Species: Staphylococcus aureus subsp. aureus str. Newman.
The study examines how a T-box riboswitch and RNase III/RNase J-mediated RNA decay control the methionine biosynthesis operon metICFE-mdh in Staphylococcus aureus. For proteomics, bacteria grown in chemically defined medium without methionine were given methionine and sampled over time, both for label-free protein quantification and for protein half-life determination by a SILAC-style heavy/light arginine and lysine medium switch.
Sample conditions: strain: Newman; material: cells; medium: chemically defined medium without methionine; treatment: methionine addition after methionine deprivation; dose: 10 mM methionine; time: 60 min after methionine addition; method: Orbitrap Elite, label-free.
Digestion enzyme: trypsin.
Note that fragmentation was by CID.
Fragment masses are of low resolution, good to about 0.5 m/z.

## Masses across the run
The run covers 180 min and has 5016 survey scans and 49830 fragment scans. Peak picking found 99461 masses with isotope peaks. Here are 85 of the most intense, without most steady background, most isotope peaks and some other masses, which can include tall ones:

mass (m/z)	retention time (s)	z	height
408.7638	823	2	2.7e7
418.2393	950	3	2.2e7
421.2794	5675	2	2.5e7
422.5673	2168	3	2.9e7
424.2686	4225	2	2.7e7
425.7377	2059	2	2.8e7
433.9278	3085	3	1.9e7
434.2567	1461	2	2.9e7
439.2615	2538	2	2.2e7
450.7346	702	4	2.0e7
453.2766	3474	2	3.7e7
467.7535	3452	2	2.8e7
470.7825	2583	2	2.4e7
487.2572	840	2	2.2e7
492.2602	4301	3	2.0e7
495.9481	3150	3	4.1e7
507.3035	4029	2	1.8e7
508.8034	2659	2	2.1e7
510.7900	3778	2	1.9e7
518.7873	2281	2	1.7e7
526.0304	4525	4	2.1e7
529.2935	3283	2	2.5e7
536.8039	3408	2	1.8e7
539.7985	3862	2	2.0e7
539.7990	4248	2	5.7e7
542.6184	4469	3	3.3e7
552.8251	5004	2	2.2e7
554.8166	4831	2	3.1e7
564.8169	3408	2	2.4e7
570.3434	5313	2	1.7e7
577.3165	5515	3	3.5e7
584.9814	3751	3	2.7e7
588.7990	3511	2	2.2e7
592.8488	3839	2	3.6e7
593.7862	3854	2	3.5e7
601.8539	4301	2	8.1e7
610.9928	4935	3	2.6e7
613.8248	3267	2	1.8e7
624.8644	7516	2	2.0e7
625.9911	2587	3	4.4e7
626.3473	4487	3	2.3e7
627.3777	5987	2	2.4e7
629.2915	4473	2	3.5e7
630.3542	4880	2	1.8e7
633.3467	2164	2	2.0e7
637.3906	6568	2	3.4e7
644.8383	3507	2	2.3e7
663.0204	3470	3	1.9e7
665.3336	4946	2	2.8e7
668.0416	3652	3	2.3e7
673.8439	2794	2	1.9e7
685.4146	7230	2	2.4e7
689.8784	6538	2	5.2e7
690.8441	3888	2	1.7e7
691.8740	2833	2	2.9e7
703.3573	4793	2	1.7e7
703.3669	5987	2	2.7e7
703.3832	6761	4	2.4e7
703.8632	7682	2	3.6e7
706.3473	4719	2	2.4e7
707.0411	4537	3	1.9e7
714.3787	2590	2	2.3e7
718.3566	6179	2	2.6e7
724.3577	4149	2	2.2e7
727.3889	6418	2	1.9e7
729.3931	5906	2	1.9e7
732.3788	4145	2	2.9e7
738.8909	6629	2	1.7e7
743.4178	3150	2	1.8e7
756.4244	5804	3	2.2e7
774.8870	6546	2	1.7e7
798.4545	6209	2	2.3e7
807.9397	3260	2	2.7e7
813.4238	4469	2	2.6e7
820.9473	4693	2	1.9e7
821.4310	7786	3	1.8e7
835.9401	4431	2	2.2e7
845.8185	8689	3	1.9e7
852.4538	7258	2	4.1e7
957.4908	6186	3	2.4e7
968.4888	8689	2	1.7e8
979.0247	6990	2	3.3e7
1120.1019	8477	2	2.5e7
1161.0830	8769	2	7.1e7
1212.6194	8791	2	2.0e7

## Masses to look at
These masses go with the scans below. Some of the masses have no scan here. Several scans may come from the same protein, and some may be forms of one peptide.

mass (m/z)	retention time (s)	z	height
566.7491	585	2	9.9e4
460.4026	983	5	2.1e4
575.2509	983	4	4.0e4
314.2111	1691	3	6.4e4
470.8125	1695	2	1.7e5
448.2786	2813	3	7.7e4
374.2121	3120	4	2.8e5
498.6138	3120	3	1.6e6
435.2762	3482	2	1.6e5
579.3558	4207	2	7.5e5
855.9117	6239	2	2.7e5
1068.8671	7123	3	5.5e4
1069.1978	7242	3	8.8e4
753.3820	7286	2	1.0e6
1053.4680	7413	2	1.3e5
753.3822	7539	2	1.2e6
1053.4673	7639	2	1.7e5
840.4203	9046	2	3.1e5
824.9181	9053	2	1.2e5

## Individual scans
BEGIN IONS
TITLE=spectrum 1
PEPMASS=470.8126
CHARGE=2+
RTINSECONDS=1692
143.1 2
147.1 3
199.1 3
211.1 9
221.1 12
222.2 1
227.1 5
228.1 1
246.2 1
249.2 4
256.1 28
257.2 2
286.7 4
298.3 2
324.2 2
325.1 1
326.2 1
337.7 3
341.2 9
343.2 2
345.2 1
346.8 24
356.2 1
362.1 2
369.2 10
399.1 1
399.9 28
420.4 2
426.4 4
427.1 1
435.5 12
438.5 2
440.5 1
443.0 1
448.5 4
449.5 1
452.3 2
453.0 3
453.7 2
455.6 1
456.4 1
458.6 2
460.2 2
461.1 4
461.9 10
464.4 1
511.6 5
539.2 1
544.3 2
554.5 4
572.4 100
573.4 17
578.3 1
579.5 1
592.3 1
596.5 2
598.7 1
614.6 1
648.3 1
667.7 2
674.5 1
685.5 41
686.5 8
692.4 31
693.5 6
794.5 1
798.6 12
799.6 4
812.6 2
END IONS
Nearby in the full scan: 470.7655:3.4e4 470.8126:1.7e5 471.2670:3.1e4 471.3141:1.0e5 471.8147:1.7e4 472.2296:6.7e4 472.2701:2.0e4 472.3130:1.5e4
Proposed peptide: AAILPLSKK (99%)
Peak labels:
572.4  y5
685.5  y6
399.9  y7++
256.1  b3
573.4  y5 M+1
435.5  y8++
798.6  y7
461.9  precursor-H2O++
369.2  b4
686.5  y6 M+1
554.5  y5-H2O
286.7  y5++
799.6  y7 M+1
147.1  y1
143.1  b2

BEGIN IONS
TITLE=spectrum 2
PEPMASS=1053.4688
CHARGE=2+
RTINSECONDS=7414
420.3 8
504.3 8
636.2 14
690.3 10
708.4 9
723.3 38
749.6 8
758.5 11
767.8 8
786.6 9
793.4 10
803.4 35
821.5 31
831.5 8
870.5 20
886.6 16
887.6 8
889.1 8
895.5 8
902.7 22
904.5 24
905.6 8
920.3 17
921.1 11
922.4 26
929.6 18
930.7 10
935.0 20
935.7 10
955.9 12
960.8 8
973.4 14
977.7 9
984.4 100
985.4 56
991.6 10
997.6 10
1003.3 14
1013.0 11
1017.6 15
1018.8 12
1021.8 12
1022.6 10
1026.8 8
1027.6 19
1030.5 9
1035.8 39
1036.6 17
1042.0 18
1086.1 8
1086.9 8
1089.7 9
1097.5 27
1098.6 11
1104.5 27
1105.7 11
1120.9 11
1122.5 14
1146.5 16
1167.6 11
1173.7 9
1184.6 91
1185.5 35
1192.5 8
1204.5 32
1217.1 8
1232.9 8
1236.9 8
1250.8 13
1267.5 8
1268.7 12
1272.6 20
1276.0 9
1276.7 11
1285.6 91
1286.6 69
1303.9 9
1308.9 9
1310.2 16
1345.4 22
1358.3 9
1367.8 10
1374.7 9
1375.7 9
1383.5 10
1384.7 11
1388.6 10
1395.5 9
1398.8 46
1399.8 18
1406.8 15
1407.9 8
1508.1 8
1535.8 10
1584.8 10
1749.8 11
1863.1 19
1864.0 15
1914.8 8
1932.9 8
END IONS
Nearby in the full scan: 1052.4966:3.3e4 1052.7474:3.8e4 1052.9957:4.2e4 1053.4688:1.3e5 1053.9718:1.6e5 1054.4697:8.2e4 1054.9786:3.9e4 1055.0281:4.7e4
Proposed peptide: TFASDWLTSLNM[+15.9949]SSENMR (99%)
Peak labels:
984.4  y8
1184.6  y10
1285.6  y11
1286.6  y11 M+1
985.4  y8 M+1
1398.8  y12
723.3  y6
1185.5  y10 M+1
803.4  b7-H2O
821.5  b7
1104.5  b10-H2O
1097.5  y9
922.4  b8
904.5  b8-H2O
870.5  y7
1399.8  y12 M+1
929.6  y16++
636.2  y5
1122.5  b10
1003.3  y17++
1098.6  y9 M+1
991.6  b9-H2O
1584.8  y13
793.4  a7
690.3  b6-H2O
708.4  b6
905.6  b8-H2O M+1
420.3  y3
1267.5  y11-H2O
504.3  b5-H2O
1914.8  b17-NH3

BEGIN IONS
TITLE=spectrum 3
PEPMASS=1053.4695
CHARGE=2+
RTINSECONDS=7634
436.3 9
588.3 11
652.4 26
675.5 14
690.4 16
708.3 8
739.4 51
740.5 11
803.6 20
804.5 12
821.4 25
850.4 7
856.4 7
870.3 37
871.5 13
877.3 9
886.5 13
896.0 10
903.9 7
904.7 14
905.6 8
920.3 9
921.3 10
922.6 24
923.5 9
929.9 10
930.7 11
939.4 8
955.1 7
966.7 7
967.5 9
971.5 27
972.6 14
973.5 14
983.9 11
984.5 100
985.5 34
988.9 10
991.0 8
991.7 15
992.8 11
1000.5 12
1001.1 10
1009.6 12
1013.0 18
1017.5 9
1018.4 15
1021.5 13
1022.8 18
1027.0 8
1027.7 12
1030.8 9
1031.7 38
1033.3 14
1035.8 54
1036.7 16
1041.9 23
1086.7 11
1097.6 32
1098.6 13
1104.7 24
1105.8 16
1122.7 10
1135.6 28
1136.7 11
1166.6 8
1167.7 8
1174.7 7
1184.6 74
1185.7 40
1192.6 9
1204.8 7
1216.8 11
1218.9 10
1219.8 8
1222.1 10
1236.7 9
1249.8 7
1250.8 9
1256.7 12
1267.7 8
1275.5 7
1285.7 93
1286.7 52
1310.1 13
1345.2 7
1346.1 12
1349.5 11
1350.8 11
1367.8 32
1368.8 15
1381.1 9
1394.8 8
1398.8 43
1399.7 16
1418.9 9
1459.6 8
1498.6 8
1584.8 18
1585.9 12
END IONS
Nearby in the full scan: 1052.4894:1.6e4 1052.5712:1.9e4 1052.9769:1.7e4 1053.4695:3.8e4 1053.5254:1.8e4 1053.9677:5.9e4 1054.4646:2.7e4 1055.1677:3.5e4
Same precursor as scan 2, but 4 min later. A modification may sit on another residue here, which would move the fragments between the two sites. Recurring here: that scan's b10, y7, y8, y9, y10, y11, y12 and y13.
Proposed peptide: TFASDWLTSLNMSSENM[+15.9949]R (99%)
Peak labels:
984.5  y8
1285.7  y11
1184.6  y10
1286.7  y11 M+1
739.4  y6
1398.8  y12
1185.7  y10 M+1
870.3  y7
985.5  y8 M+1
1097.6  y9
1367.8  b12
652.4  y5
821.4  b7
1104.7  b10-H2O
922.6  b8
1584.8  y13
690.4  b6-H2O
1399.7  y12 M+1
1105.8  b10-H2O M+1
1368.8  b12 M+1
871.5  y7 M+1
1098.6  y9 M+1
1009.6  b9
1585.9  y13 M+1
740.5  y6 M+1
1350.8  b12-NH3
1122.7  b10
436.3  y3
1236.7  b11
923.5  b8 M+1
1267.7  y11-H2O
708.3  b6
1166.6  y10-H2O
850.4  y14++

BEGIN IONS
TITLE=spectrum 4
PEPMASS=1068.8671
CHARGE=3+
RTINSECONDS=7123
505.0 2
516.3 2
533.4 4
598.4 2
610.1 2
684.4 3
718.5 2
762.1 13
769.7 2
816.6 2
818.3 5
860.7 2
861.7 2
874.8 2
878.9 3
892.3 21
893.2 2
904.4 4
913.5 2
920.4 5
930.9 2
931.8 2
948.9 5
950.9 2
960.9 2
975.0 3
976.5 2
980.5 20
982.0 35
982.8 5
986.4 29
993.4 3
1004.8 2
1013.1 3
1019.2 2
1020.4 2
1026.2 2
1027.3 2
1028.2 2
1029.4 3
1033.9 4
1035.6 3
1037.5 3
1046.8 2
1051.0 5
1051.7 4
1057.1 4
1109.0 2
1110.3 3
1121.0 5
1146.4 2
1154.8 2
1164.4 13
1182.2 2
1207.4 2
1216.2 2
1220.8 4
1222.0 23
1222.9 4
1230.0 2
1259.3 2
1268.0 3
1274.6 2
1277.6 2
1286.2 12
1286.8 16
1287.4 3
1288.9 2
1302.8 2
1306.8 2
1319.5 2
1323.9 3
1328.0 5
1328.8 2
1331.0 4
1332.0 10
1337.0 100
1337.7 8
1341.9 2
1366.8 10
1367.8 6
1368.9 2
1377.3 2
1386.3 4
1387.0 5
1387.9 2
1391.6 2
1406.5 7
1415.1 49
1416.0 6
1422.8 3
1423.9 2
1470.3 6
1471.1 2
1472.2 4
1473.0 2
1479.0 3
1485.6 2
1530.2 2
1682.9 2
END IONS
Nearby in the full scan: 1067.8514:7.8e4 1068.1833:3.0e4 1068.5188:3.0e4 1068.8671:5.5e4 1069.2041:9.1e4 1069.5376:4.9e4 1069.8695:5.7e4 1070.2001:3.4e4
Proposed peptide: TFQGVTEDSTNEIFLRPETAQGIFVNYK (99%)
Peak labels:
1337.0  y23++
1415.1  y25++
986.4  y26+++
1222.0  y21++
892.3  y15++
980.5  y26-H2O+++ or y26-NH3+++
1164.4  y20++
762.1  y13++
1286.2  y22++
1366.8  y12
1367.8  y12 M+1
533.4  b5
1386.3  y24++
1013.1  y17++
1479.0  y26++
1422.8  b13
1682.9  b15
1423.9  b13 M+1

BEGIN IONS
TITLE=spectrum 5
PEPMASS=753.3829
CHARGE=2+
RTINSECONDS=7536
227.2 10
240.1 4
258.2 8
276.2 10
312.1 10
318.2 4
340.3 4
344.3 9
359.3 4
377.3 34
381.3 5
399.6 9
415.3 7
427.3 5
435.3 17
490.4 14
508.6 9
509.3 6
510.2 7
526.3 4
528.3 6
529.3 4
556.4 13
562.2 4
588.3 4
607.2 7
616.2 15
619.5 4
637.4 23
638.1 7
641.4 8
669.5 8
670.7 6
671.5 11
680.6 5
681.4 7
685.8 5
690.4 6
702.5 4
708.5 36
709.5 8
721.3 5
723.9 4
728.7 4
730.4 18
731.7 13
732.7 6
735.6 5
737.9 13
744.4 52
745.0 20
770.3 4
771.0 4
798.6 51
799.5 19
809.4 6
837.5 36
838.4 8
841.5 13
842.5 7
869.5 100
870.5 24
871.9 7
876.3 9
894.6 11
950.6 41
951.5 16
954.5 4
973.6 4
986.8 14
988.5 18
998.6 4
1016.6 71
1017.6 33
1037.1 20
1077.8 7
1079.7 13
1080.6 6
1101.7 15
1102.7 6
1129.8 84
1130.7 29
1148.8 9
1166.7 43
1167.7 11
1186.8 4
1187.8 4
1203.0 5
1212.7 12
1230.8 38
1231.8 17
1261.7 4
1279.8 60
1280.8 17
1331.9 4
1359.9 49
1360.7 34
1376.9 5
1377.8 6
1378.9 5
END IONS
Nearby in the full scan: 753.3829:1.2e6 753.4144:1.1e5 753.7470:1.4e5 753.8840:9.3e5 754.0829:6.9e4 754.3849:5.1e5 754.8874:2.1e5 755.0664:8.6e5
Proposed peptide: no reliable match

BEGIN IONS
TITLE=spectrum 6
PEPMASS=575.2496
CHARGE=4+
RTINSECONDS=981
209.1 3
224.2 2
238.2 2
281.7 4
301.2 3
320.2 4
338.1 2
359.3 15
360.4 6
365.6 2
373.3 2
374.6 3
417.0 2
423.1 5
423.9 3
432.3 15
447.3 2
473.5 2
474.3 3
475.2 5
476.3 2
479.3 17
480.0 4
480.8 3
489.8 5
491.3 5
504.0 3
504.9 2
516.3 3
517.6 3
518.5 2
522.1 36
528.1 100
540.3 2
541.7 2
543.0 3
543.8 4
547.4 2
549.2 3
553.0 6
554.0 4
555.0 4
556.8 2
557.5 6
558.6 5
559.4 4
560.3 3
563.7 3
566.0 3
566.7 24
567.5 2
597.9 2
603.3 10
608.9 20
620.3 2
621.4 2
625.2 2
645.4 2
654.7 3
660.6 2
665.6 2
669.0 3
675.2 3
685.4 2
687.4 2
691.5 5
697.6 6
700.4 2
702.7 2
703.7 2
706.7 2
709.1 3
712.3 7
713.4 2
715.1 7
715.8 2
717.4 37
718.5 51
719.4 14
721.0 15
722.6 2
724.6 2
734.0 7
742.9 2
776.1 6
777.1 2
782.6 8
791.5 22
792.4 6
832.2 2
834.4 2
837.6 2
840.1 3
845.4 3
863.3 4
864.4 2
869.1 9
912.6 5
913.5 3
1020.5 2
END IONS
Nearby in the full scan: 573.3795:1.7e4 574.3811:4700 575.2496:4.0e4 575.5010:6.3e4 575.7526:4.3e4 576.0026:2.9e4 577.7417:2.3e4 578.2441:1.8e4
Proposed peptide: HAEHSGEDFRYHDPETNEK (99%)
Peak labels:
528.1  b13+++
718.5  y11++
717.4  y6
522.1  b13-H2O+++
566.7  y9++
791.5  b13++
608.9  y15+++
479.3  y11+++
721.0  y18+++
359.3  y6++
432.3  b8++
603.3  y5-NH3 or b15+++
869.1  y14++
491.3  y4
475.2  b4
863.3  b8
209.1  b2
864.4  b8 M+1
338.1  b3
476.3  b4 M+1

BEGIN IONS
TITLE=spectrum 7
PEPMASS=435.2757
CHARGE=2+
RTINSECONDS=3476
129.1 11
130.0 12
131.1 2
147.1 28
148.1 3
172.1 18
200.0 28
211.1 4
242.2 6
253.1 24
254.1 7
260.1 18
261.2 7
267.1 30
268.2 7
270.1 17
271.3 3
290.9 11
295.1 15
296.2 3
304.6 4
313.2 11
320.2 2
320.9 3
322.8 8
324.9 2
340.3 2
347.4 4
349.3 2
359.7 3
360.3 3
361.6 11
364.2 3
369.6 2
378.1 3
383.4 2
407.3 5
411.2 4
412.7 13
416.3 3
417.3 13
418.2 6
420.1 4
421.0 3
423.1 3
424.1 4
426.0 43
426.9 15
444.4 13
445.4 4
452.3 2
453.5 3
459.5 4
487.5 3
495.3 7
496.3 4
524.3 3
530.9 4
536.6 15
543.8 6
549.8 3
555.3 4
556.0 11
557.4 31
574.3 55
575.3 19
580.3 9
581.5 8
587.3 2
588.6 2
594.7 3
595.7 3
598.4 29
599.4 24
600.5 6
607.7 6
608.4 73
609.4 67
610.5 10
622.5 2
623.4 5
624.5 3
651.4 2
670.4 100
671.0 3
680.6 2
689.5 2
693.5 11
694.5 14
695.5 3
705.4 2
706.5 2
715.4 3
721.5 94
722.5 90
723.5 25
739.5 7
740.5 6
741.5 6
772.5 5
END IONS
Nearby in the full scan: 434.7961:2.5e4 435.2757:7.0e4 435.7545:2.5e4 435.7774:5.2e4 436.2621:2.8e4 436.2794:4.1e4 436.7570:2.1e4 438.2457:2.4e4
Proposed peptide: [+57.0215]-AAILPLSK (60%); else [+57.0215]-AAILPSLK (5%)
The order of two neighbouring residues is in doubt.
Peak labels, taking the likeliest candidate:
670.4  y6
426.0  precursor-H2O++
557.4  y5
147.1  y1
200.0  b2
172.1  a2
295.1  b3-H2O
444.4  y4
130.0  y1-NH3
129.1  b1
313.2  b3
445.4  y4 M+1
705.4  b7-H2O

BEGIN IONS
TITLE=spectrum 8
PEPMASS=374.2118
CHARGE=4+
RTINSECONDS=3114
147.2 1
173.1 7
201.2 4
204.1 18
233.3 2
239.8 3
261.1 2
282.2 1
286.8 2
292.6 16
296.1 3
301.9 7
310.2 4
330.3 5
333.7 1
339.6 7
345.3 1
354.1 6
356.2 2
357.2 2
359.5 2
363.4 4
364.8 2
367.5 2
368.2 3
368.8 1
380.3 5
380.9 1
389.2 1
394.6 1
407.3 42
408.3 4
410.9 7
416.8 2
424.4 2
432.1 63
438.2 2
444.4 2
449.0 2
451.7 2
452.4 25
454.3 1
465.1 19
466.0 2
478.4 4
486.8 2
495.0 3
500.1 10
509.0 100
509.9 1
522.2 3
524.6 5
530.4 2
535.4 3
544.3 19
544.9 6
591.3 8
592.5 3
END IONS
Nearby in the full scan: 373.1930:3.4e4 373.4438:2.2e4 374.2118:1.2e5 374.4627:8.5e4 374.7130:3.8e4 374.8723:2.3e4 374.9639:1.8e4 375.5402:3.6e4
Proposed peptide: TVLHFHPALAPYK (99%)
Peak labels:
509.0  b9++
432.1  y11+++
407.3  y3
452.4  b8++
544.3  b10++
465.1  y12+++
204.1  y3++
500.1  b9-H2O++
173.1  a2
380.3  y7++
478.4  y4
408.3  y3 M+1
201.2  b2
310.2  y2
449.0  y8++

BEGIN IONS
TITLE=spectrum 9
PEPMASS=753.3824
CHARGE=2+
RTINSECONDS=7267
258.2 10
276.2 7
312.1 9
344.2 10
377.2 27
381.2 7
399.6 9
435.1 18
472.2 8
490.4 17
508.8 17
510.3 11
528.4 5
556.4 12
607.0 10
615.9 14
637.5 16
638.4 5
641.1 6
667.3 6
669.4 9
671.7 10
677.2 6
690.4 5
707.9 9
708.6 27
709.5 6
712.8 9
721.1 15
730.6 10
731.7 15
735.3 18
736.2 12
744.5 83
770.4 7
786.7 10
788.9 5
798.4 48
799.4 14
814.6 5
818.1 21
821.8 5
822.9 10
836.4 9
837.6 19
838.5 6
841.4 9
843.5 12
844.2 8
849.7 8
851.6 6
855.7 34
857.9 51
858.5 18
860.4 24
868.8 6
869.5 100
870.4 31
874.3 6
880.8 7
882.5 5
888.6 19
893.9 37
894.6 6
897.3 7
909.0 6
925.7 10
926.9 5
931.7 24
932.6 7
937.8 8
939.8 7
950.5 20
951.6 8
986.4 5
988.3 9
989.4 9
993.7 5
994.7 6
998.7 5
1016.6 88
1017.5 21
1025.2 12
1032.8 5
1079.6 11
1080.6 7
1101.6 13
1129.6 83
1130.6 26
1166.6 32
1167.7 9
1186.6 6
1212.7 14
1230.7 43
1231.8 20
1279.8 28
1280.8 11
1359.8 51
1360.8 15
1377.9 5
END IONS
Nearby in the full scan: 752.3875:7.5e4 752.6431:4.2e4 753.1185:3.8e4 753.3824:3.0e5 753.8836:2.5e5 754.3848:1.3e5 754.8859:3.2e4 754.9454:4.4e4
Proposed peptide: no peptide assigned

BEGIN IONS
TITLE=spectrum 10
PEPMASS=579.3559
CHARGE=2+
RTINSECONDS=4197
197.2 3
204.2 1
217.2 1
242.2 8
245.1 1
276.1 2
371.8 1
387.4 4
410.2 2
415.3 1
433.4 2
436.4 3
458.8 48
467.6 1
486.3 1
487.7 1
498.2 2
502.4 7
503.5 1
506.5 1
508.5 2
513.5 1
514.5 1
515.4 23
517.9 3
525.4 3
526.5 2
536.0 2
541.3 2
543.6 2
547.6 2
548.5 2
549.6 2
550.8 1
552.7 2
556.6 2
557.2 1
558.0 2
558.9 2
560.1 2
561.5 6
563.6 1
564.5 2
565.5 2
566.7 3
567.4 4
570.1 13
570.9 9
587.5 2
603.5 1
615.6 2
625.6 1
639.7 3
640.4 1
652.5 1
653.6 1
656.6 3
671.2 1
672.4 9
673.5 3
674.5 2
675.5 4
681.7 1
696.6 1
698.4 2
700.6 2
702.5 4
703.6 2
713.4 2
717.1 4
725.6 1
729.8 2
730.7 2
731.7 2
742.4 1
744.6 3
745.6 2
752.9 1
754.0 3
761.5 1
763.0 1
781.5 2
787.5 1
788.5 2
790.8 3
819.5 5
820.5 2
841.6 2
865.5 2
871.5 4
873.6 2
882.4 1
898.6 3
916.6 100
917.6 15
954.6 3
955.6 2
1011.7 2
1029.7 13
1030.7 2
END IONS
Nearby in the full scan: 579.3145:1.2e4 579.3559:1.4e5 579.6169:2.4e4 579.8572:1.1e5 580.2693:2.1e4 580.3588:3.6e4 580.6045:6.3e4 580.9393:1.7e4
Proposed peptide: KLPFGIGQIGK (99%)
Peak labels:
916.6  y9
458.8  y9++
515.4  y10++
917.6  y9 M+1
1029.7  y10
570.1  precursor-H2O++
672.4  y7
242.2  b2
502.4  y5
819.5  y8
673.5  y7 M+1
954.6  b9
898.6  y9-H2O
656.6  b6
525.4  b5-H2O
1011.7  b10
1030.7  y10 M+1
820.5  y8 M+1
955.6  b9 M+1
503.5  y5 M+1

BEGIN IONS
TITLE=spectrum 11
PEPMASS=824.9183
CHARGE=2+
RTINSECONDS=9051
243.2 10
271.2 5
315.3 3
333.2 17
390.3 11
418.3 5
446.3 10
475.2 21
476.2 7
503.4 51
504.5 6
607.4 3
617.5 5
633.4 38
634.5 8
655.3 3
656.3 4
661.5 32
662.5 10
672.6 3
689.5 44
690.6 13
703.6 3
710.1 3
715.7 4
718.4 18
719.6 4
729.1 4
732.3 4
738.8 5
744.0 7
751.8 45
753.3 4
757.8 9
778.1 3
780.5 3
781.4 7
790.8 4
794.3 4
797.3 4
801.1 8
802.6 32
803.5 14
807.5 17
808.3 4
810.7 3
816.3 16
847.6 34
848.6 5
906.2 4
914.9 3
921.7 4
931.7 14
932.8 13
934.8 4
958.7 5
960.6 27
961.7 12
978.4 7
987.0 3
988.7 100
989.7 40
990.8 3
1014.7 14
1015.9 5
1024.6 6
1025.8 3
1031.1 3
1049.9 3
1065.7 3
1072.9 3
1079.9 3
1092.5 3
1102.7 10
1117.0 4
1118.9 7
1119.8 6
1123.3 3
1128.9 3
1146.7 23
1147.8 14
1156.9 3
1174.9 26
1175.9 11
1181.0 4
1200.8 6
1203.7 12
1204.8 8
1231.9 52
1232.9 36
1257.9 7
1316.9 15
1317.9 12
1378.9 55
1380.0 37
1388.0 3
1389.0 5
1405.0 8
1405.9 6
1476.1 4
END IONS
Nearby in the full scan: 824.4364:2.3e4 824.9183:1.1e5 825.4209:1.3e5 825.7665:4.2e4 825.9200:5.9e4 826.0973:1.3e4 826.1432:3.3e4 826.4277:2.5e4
Proposed peptide: [+26.0157]-FPFGWGELWGIASR (90%)
Peak labels:
988.7  y9
1378.9  y12
1231.9  y11
503.4  y5
689.5  y6
989.7  y9 M+1
633.4  a5
1380.0  y12 M+1
1232.9  y11 M+1
847.6  b7
802.6  y7
661.5  b5
960.6  b8
1174.9  y10
1146.7  b9
475.2  b4
718.4  b6
333.2  y3
816.3  precursor-H2O++
1316.9  b11
803.5  y7 M+1
1147.8  b9 M+1
931.7  y8
961.7  b8 M+1
1203.7  b10
1317.9  b11 M+1
390.3  a3
1175.9  y10 M+1
662.5  b5 M+1
446.3  y4
243.2  a2
1204.8  b10 M+1
476.2  b4 M+1
504.5  y5 M+1
418.3  b3
848.6  b7 M+1
271.2  b2
719.6  b6 M+1
1388.0  b12
315.3  y3-H2O
1156.9  y10-H2O

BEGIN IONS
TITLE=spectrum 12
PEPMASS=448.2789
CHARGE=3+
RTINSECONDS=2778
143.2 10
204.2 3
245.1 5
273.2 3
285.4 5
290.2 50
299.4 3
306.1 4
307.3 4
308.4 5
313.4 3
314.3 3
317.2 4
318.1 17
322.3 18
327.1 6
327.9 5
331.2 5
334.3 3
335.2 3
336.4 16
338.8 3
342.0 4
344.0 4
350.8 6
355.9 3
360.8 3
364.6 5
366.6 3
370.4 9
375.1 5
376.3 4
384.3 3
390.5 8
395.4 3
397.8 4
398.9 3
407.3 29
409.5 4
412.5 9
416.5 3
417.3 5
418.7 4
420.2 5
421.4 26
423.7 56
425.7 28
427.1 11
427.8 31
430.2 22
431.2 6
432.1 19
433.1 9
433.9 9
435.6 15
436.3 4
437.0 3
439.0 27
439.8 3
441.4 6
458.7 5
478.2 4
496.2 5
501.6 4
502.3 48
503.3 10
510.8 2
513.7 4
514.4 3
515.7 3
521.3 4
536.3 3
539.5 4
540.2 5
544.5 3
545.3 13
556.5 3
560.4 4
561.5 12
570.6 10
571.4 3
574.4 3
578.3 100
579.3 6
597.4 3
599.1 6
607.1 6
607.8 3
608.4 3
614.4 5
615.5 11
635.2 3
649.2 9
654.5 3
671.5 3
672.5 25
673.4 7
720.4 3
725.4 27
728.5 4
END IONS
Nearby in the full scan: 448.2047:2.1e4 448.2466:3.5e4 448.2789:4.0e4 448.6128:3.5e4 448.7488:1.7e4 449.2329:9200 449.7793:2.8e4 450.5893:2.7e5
Proposed peptide: K[+57.0215]KLPFGIGQIGK (30%); else [+57.0215]-KKLPFGIGQIGK (20%); else KK[+57.0215]LPFGIGQIGK (20%)
The fragments leave the site open.
Peak labels, taking the likeliest candidate:
502.3  y5
421.4  b7++
672.5  y7
336.4  b5++
561.5  b10-H2O++
615.5  y6
570.6  b10++
503.3  y5 M+1
412.5  b7-H2O++
673.4  y7 M+1
728.5  b6
317.2  y3
204.2  y2
671.5  b5
314.3  b2

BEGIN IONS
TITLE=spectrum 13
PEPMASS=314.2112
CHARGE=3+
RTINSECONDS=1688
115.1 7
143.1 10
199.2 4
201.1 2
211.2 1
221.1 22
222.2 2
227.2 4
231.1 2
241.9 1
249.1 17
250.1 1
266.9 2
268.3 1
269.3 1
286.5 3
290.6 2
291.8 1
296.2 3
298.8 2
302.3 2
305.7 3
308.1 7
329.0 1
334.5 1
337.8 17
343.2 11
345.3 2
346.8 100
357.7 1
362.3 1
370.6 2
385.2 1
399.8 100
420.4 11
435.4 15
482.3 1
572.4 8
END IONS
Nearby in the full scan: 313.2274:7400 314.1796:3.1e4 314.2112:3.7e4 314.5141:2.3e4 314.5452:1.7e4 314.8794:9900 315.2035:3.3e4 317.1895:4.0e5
Same neutral mass as scan 1, at another charge and at about the same time. Shared peaks include scan 1's b2, y5, y7++ and y8++.
Proposed peptide: AAILPLSKK (98%)
Peak labels:
399.8  y7++
435.4  y8++
343.2  y6++
143.1  b2
572.4  y5
115.1  a2

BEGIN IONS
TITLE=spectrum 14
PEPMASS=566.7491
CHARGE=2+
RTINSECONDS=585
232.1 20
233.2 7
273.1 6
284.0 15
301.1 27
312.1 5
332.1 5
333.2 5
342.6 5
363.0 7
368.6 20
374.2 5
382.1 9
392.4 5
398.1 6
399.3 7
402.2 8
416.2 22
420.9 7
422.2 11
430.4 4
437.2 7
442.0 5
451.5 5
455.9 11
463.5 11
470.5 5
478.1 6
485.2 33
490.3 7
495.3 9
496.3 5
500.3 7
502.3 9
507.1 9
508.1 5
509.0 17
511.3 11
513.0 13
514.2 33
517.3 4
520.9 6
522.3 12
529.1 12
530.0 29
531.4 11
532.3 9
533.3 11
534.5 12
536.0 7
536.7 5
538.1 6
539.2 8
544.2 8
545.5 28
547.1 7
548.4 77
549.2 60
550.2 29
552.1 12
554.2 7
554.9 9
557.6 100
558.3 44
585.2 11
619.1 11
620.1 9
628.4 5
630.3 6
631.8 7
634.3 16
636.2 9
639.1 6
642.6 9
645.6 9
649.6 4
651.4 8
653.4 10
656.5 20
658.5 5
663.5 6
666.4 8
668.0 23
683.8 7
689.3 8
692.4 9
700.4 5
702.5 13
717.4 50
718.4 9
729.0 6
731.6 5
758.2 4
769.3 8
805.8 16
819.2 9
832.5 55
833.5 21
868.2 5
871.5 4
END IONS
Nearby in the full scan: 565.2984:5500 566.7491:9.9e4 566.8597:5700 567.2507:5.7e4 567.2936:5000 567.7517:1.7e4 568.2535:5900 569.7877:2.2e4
Proposed peptide: YHDPETNEK (95%)
Peak labels:
557.6  precursor-H2O++
832.5  y7
717.4  y6
485.2  y8++
301.1  b2
416.2  b3
833.5  y7 M+1
718.4  y6 M+1
495.3  b4-H2O
273.1  a2
398.1  b3-H2O
700.4  y6-NH3

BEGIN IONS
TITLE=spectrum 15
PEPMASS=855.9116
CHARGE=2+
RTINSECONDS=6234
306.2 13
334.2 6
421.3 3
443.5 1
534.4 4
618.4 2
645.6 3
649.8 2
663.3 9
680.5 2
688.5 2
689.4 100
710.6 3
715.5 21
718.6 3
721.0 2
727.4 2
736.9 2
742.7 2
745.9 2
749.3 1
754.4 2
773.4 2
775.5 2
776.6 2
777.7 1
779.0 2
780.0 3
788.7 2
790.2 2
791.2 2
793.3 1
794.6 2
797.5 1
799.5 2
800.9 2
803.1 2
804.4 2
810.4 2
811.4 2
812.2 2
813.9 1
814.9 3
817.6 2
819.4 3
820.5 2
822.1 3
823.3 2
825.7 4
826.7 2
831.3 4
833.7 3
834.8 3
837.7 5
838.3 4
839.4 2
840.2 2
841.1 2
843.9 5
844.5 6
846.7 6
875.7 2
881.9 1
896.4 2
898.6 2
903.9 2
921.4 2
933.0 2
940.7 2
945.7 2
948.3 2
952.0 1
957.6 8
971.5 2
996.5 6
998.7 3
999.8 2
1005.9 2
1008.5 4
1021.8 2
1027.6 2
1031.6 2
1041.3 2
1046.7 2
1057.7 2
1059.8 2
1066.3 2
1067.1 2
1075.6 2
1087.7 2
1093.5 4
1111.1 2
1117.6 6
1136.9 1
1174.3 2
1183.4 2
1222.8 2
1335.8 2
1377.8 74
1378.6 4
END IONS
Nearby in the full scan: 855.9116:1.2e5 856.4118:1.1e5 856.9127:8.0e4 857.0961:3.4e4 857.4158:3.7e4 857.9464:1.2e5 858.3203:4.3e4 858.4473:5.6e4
Proposed peptide: [+57.0215]-YIPYC[+57.0215]IEPSLGADR (90%)
Peak labels:
689.4  y12++
1377.8  y12
715.5  y7
306.2  a2
957.6  y9
844.5  y8
1117.6  y10
334.2  b2
996.5  b7
1378.6  y12 M+1
1093.5  b8
618.4  y6

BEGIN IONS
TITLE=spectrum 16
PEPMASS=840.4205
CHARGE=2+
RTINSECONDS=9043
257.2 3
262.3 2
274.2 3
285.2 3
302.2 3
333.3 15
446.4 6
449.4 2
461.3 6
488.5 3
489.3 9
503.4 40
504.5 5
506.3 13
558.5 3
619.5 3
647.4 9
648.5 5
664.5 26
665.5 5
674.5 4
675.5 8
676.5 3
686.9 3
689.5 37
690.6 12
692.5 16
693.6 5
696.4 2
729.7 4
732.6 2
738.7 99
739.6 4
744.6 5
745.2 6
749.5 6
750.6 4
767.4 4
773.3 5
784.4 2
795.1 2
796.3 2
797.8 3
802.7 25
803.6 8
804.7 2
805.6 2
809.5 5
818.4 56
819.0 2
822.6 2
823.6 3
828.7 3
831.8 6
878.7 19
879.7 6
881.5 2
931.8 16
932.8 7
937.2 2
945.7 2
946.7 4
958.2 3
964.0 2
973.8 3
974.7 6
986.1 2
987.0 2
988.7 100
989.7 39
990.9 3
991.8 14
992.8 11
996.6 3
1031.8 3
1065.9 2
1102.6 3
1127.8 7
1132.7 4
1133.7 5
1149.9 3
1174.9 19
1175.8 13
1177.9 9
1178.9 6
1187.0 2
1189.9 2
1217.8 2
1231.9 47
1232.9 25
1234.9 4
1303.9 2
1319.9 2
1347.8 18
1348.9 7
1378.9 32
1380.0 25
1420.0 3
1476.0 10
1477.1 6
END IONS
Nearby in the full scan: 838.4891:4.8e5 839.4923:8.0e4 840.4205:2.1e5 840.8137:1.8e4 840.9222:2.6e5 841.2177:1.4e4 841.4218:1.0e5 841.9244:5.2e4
Compared with scan 11, this peptide measures about 31.00 Da heavier. Recurring here: that scan's y5, y6, y7, y8, y9, y10, y11 and y12. Shifted by that mass: that scan's b2 to 302.2, b3 to 449.4, b4 to 506.3, b5 to 692.5, b6 to 749.5.
Proposed peptide: [+57.0215]-FPFGWGELWGIASR (85%)
Peak labels:
988.7  y9
738.7  y13++
1231.9  y11
503.4  y5
989.7  y9 M+1
689.5  y6
1378.9  y12
664.5  a5
802.7  y7
1232.9  y11 M+1
1380.0  y12 M+1
1174.9  y10
878.7  b7
1347.8  b11
931.8  y8
692.5  b5
333.3  y3
991.8  b8
506.3  b4
1175.8  y10 M+1
690.6  y6 M+1
992.8  b8 M+1
1476.0  y13
1177.9  b9
675.5  b5-NH3
803.6  y7 M+1
932.8  y8 M+1
1348.9  b11 M+1
446.4  y4
749.5  b6
1178.9  b9 M+1
879.7  b7 M+1
1477.1  y13 M+1
504.5  y5 M+1
693.6  b5 M+1
1234.9  b10
674.5  b5-H2O
750.6  b6 M+1
488.5  b4-H2O
302.2  b2
973.8  b8-H2O
676.5  b5-NH3 M+1
449.4  b3
262.3  y2

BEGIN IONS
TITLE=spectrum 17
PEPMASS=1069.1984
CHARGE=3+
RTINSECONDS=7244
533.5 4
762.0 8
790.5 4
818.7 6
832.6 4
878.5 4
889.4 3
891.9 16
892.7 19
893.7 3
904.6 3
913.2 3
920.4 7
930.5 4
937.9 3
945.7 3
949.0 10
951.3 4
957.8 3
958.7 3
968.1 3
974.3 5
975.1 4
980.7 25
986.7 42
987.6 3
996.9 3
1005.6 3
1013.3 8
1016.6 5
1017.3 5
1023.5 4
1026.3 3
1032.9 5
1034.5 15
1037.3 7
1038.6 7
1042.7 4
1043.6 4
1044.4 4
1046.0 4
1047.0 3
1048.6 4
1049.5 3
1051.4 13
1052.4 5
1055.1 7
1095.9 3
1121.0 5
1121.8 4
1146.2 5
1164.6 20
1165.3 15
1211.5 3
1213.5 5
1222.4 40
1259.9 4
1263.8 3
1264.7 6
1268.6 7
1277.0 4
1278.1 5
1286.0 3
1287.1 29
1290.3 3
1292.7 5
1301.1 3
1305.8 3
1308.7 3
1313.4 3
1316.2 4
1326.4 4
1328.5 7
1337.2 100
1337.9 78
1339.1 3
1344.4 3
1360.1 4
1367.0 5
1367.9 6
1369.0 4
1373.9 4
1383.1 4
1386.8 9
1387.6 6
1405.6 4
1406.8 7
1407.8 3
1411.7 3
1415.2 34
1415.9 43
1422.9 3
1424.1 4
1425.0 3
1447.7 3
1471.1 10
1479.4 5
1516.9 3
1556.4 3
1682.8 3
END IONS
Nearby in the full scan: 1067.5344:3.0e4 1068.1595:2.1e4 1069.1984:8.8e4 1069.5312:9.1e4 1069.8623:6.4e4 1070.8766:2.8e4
Proposed peptide: TFQGVTEDSTNEIFLRPETAQ[+0.9840]GIFVNYK (45%); else TFQGVTEDSTNEIFLRPETAQGIFVN[+0.9840]YK (35%); else TFQGVTEDSTN[+0.9840]EIFLRPETAQGIFVNYK (5%)
The fragments leave the site open.
Peak labels, taking the likeliest candidate:
1337.2  y23++
986.7  y26+++
1222.4  y21++
1415.2  y25++
1287.1  y22++
980.7  y26-H2O+++
1164.6  y20++
892.7  y15++
891.9  y23+++
1471.1  y26-NH3++
949.0  y16++
1386.8  y24++
1013.3  y17++
1479.4  y26++
1682.8  b15

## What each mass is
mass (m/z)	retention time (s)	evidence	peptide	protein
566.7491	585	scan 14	YHDPETNEK	glyQS
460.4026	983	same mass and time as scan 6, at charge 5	HAEHSGEDFRYHDPETNEK	glyQS
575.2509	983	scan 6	HAEHSGEDFRYHDPETNEK	glyQS
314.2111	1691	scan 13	AAILPLSKK	glyQS
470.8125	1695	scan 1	AAILPLSKK	glyQS
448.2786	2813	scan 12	K[+57.0215]KLPFGIGQIGK (only a guess)	glyQS, if the peptide is right
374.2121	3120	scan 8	TVLHFHPALAPYK	glyQS
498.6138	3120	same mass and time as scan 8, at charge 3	TVLHFHPALAPYK	glyQS
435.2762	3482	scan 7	[+57.0215]-AAILPLSK (uncertain)	glyQS, if the peptide is right
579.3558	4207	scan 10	KLPFGIGQIGK	glyQS
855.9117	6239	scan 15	[+57.0215]-YIPYC[+57.0215]IEPSLGADR	glyQS
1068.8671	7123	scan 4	TFQGVTEDSTNEIFLRPETAQGIFVNYK	glyQS
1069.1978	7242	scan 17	TFQGVTEDSTNEIFLRPETAQ[+0.9840]GIFVNYK (site uncertain)	glyQS
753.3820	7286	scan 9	unknown	-
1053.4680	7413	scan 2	TFASDWLTSLNM[+15.9949]SSENMR	glyQS
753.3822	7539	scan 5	unknown	-
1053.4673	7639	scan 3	TFASDWLTSLNMSSENM[+15.9949]R	glyQS
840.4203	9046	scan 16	[+57.0215]-FPFGWGELWGIASR	glyQS
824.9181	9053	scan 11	[+26.0157]-FPFGWGELWGIASR	glyQS

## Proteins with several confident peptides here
- Scans 1, 2, 3, 4, 6, 8, 10, 11, 13, 14, 15, 16 and 17: 9 peptides of Glycine--tRNA ligase (glyQS, A6QHA8). These scans cover residues 157-184, 193-203, 244-261, 284-297, 305-337 and 360-381 of its 463 residues. Scans 7 and 12 may belong here too.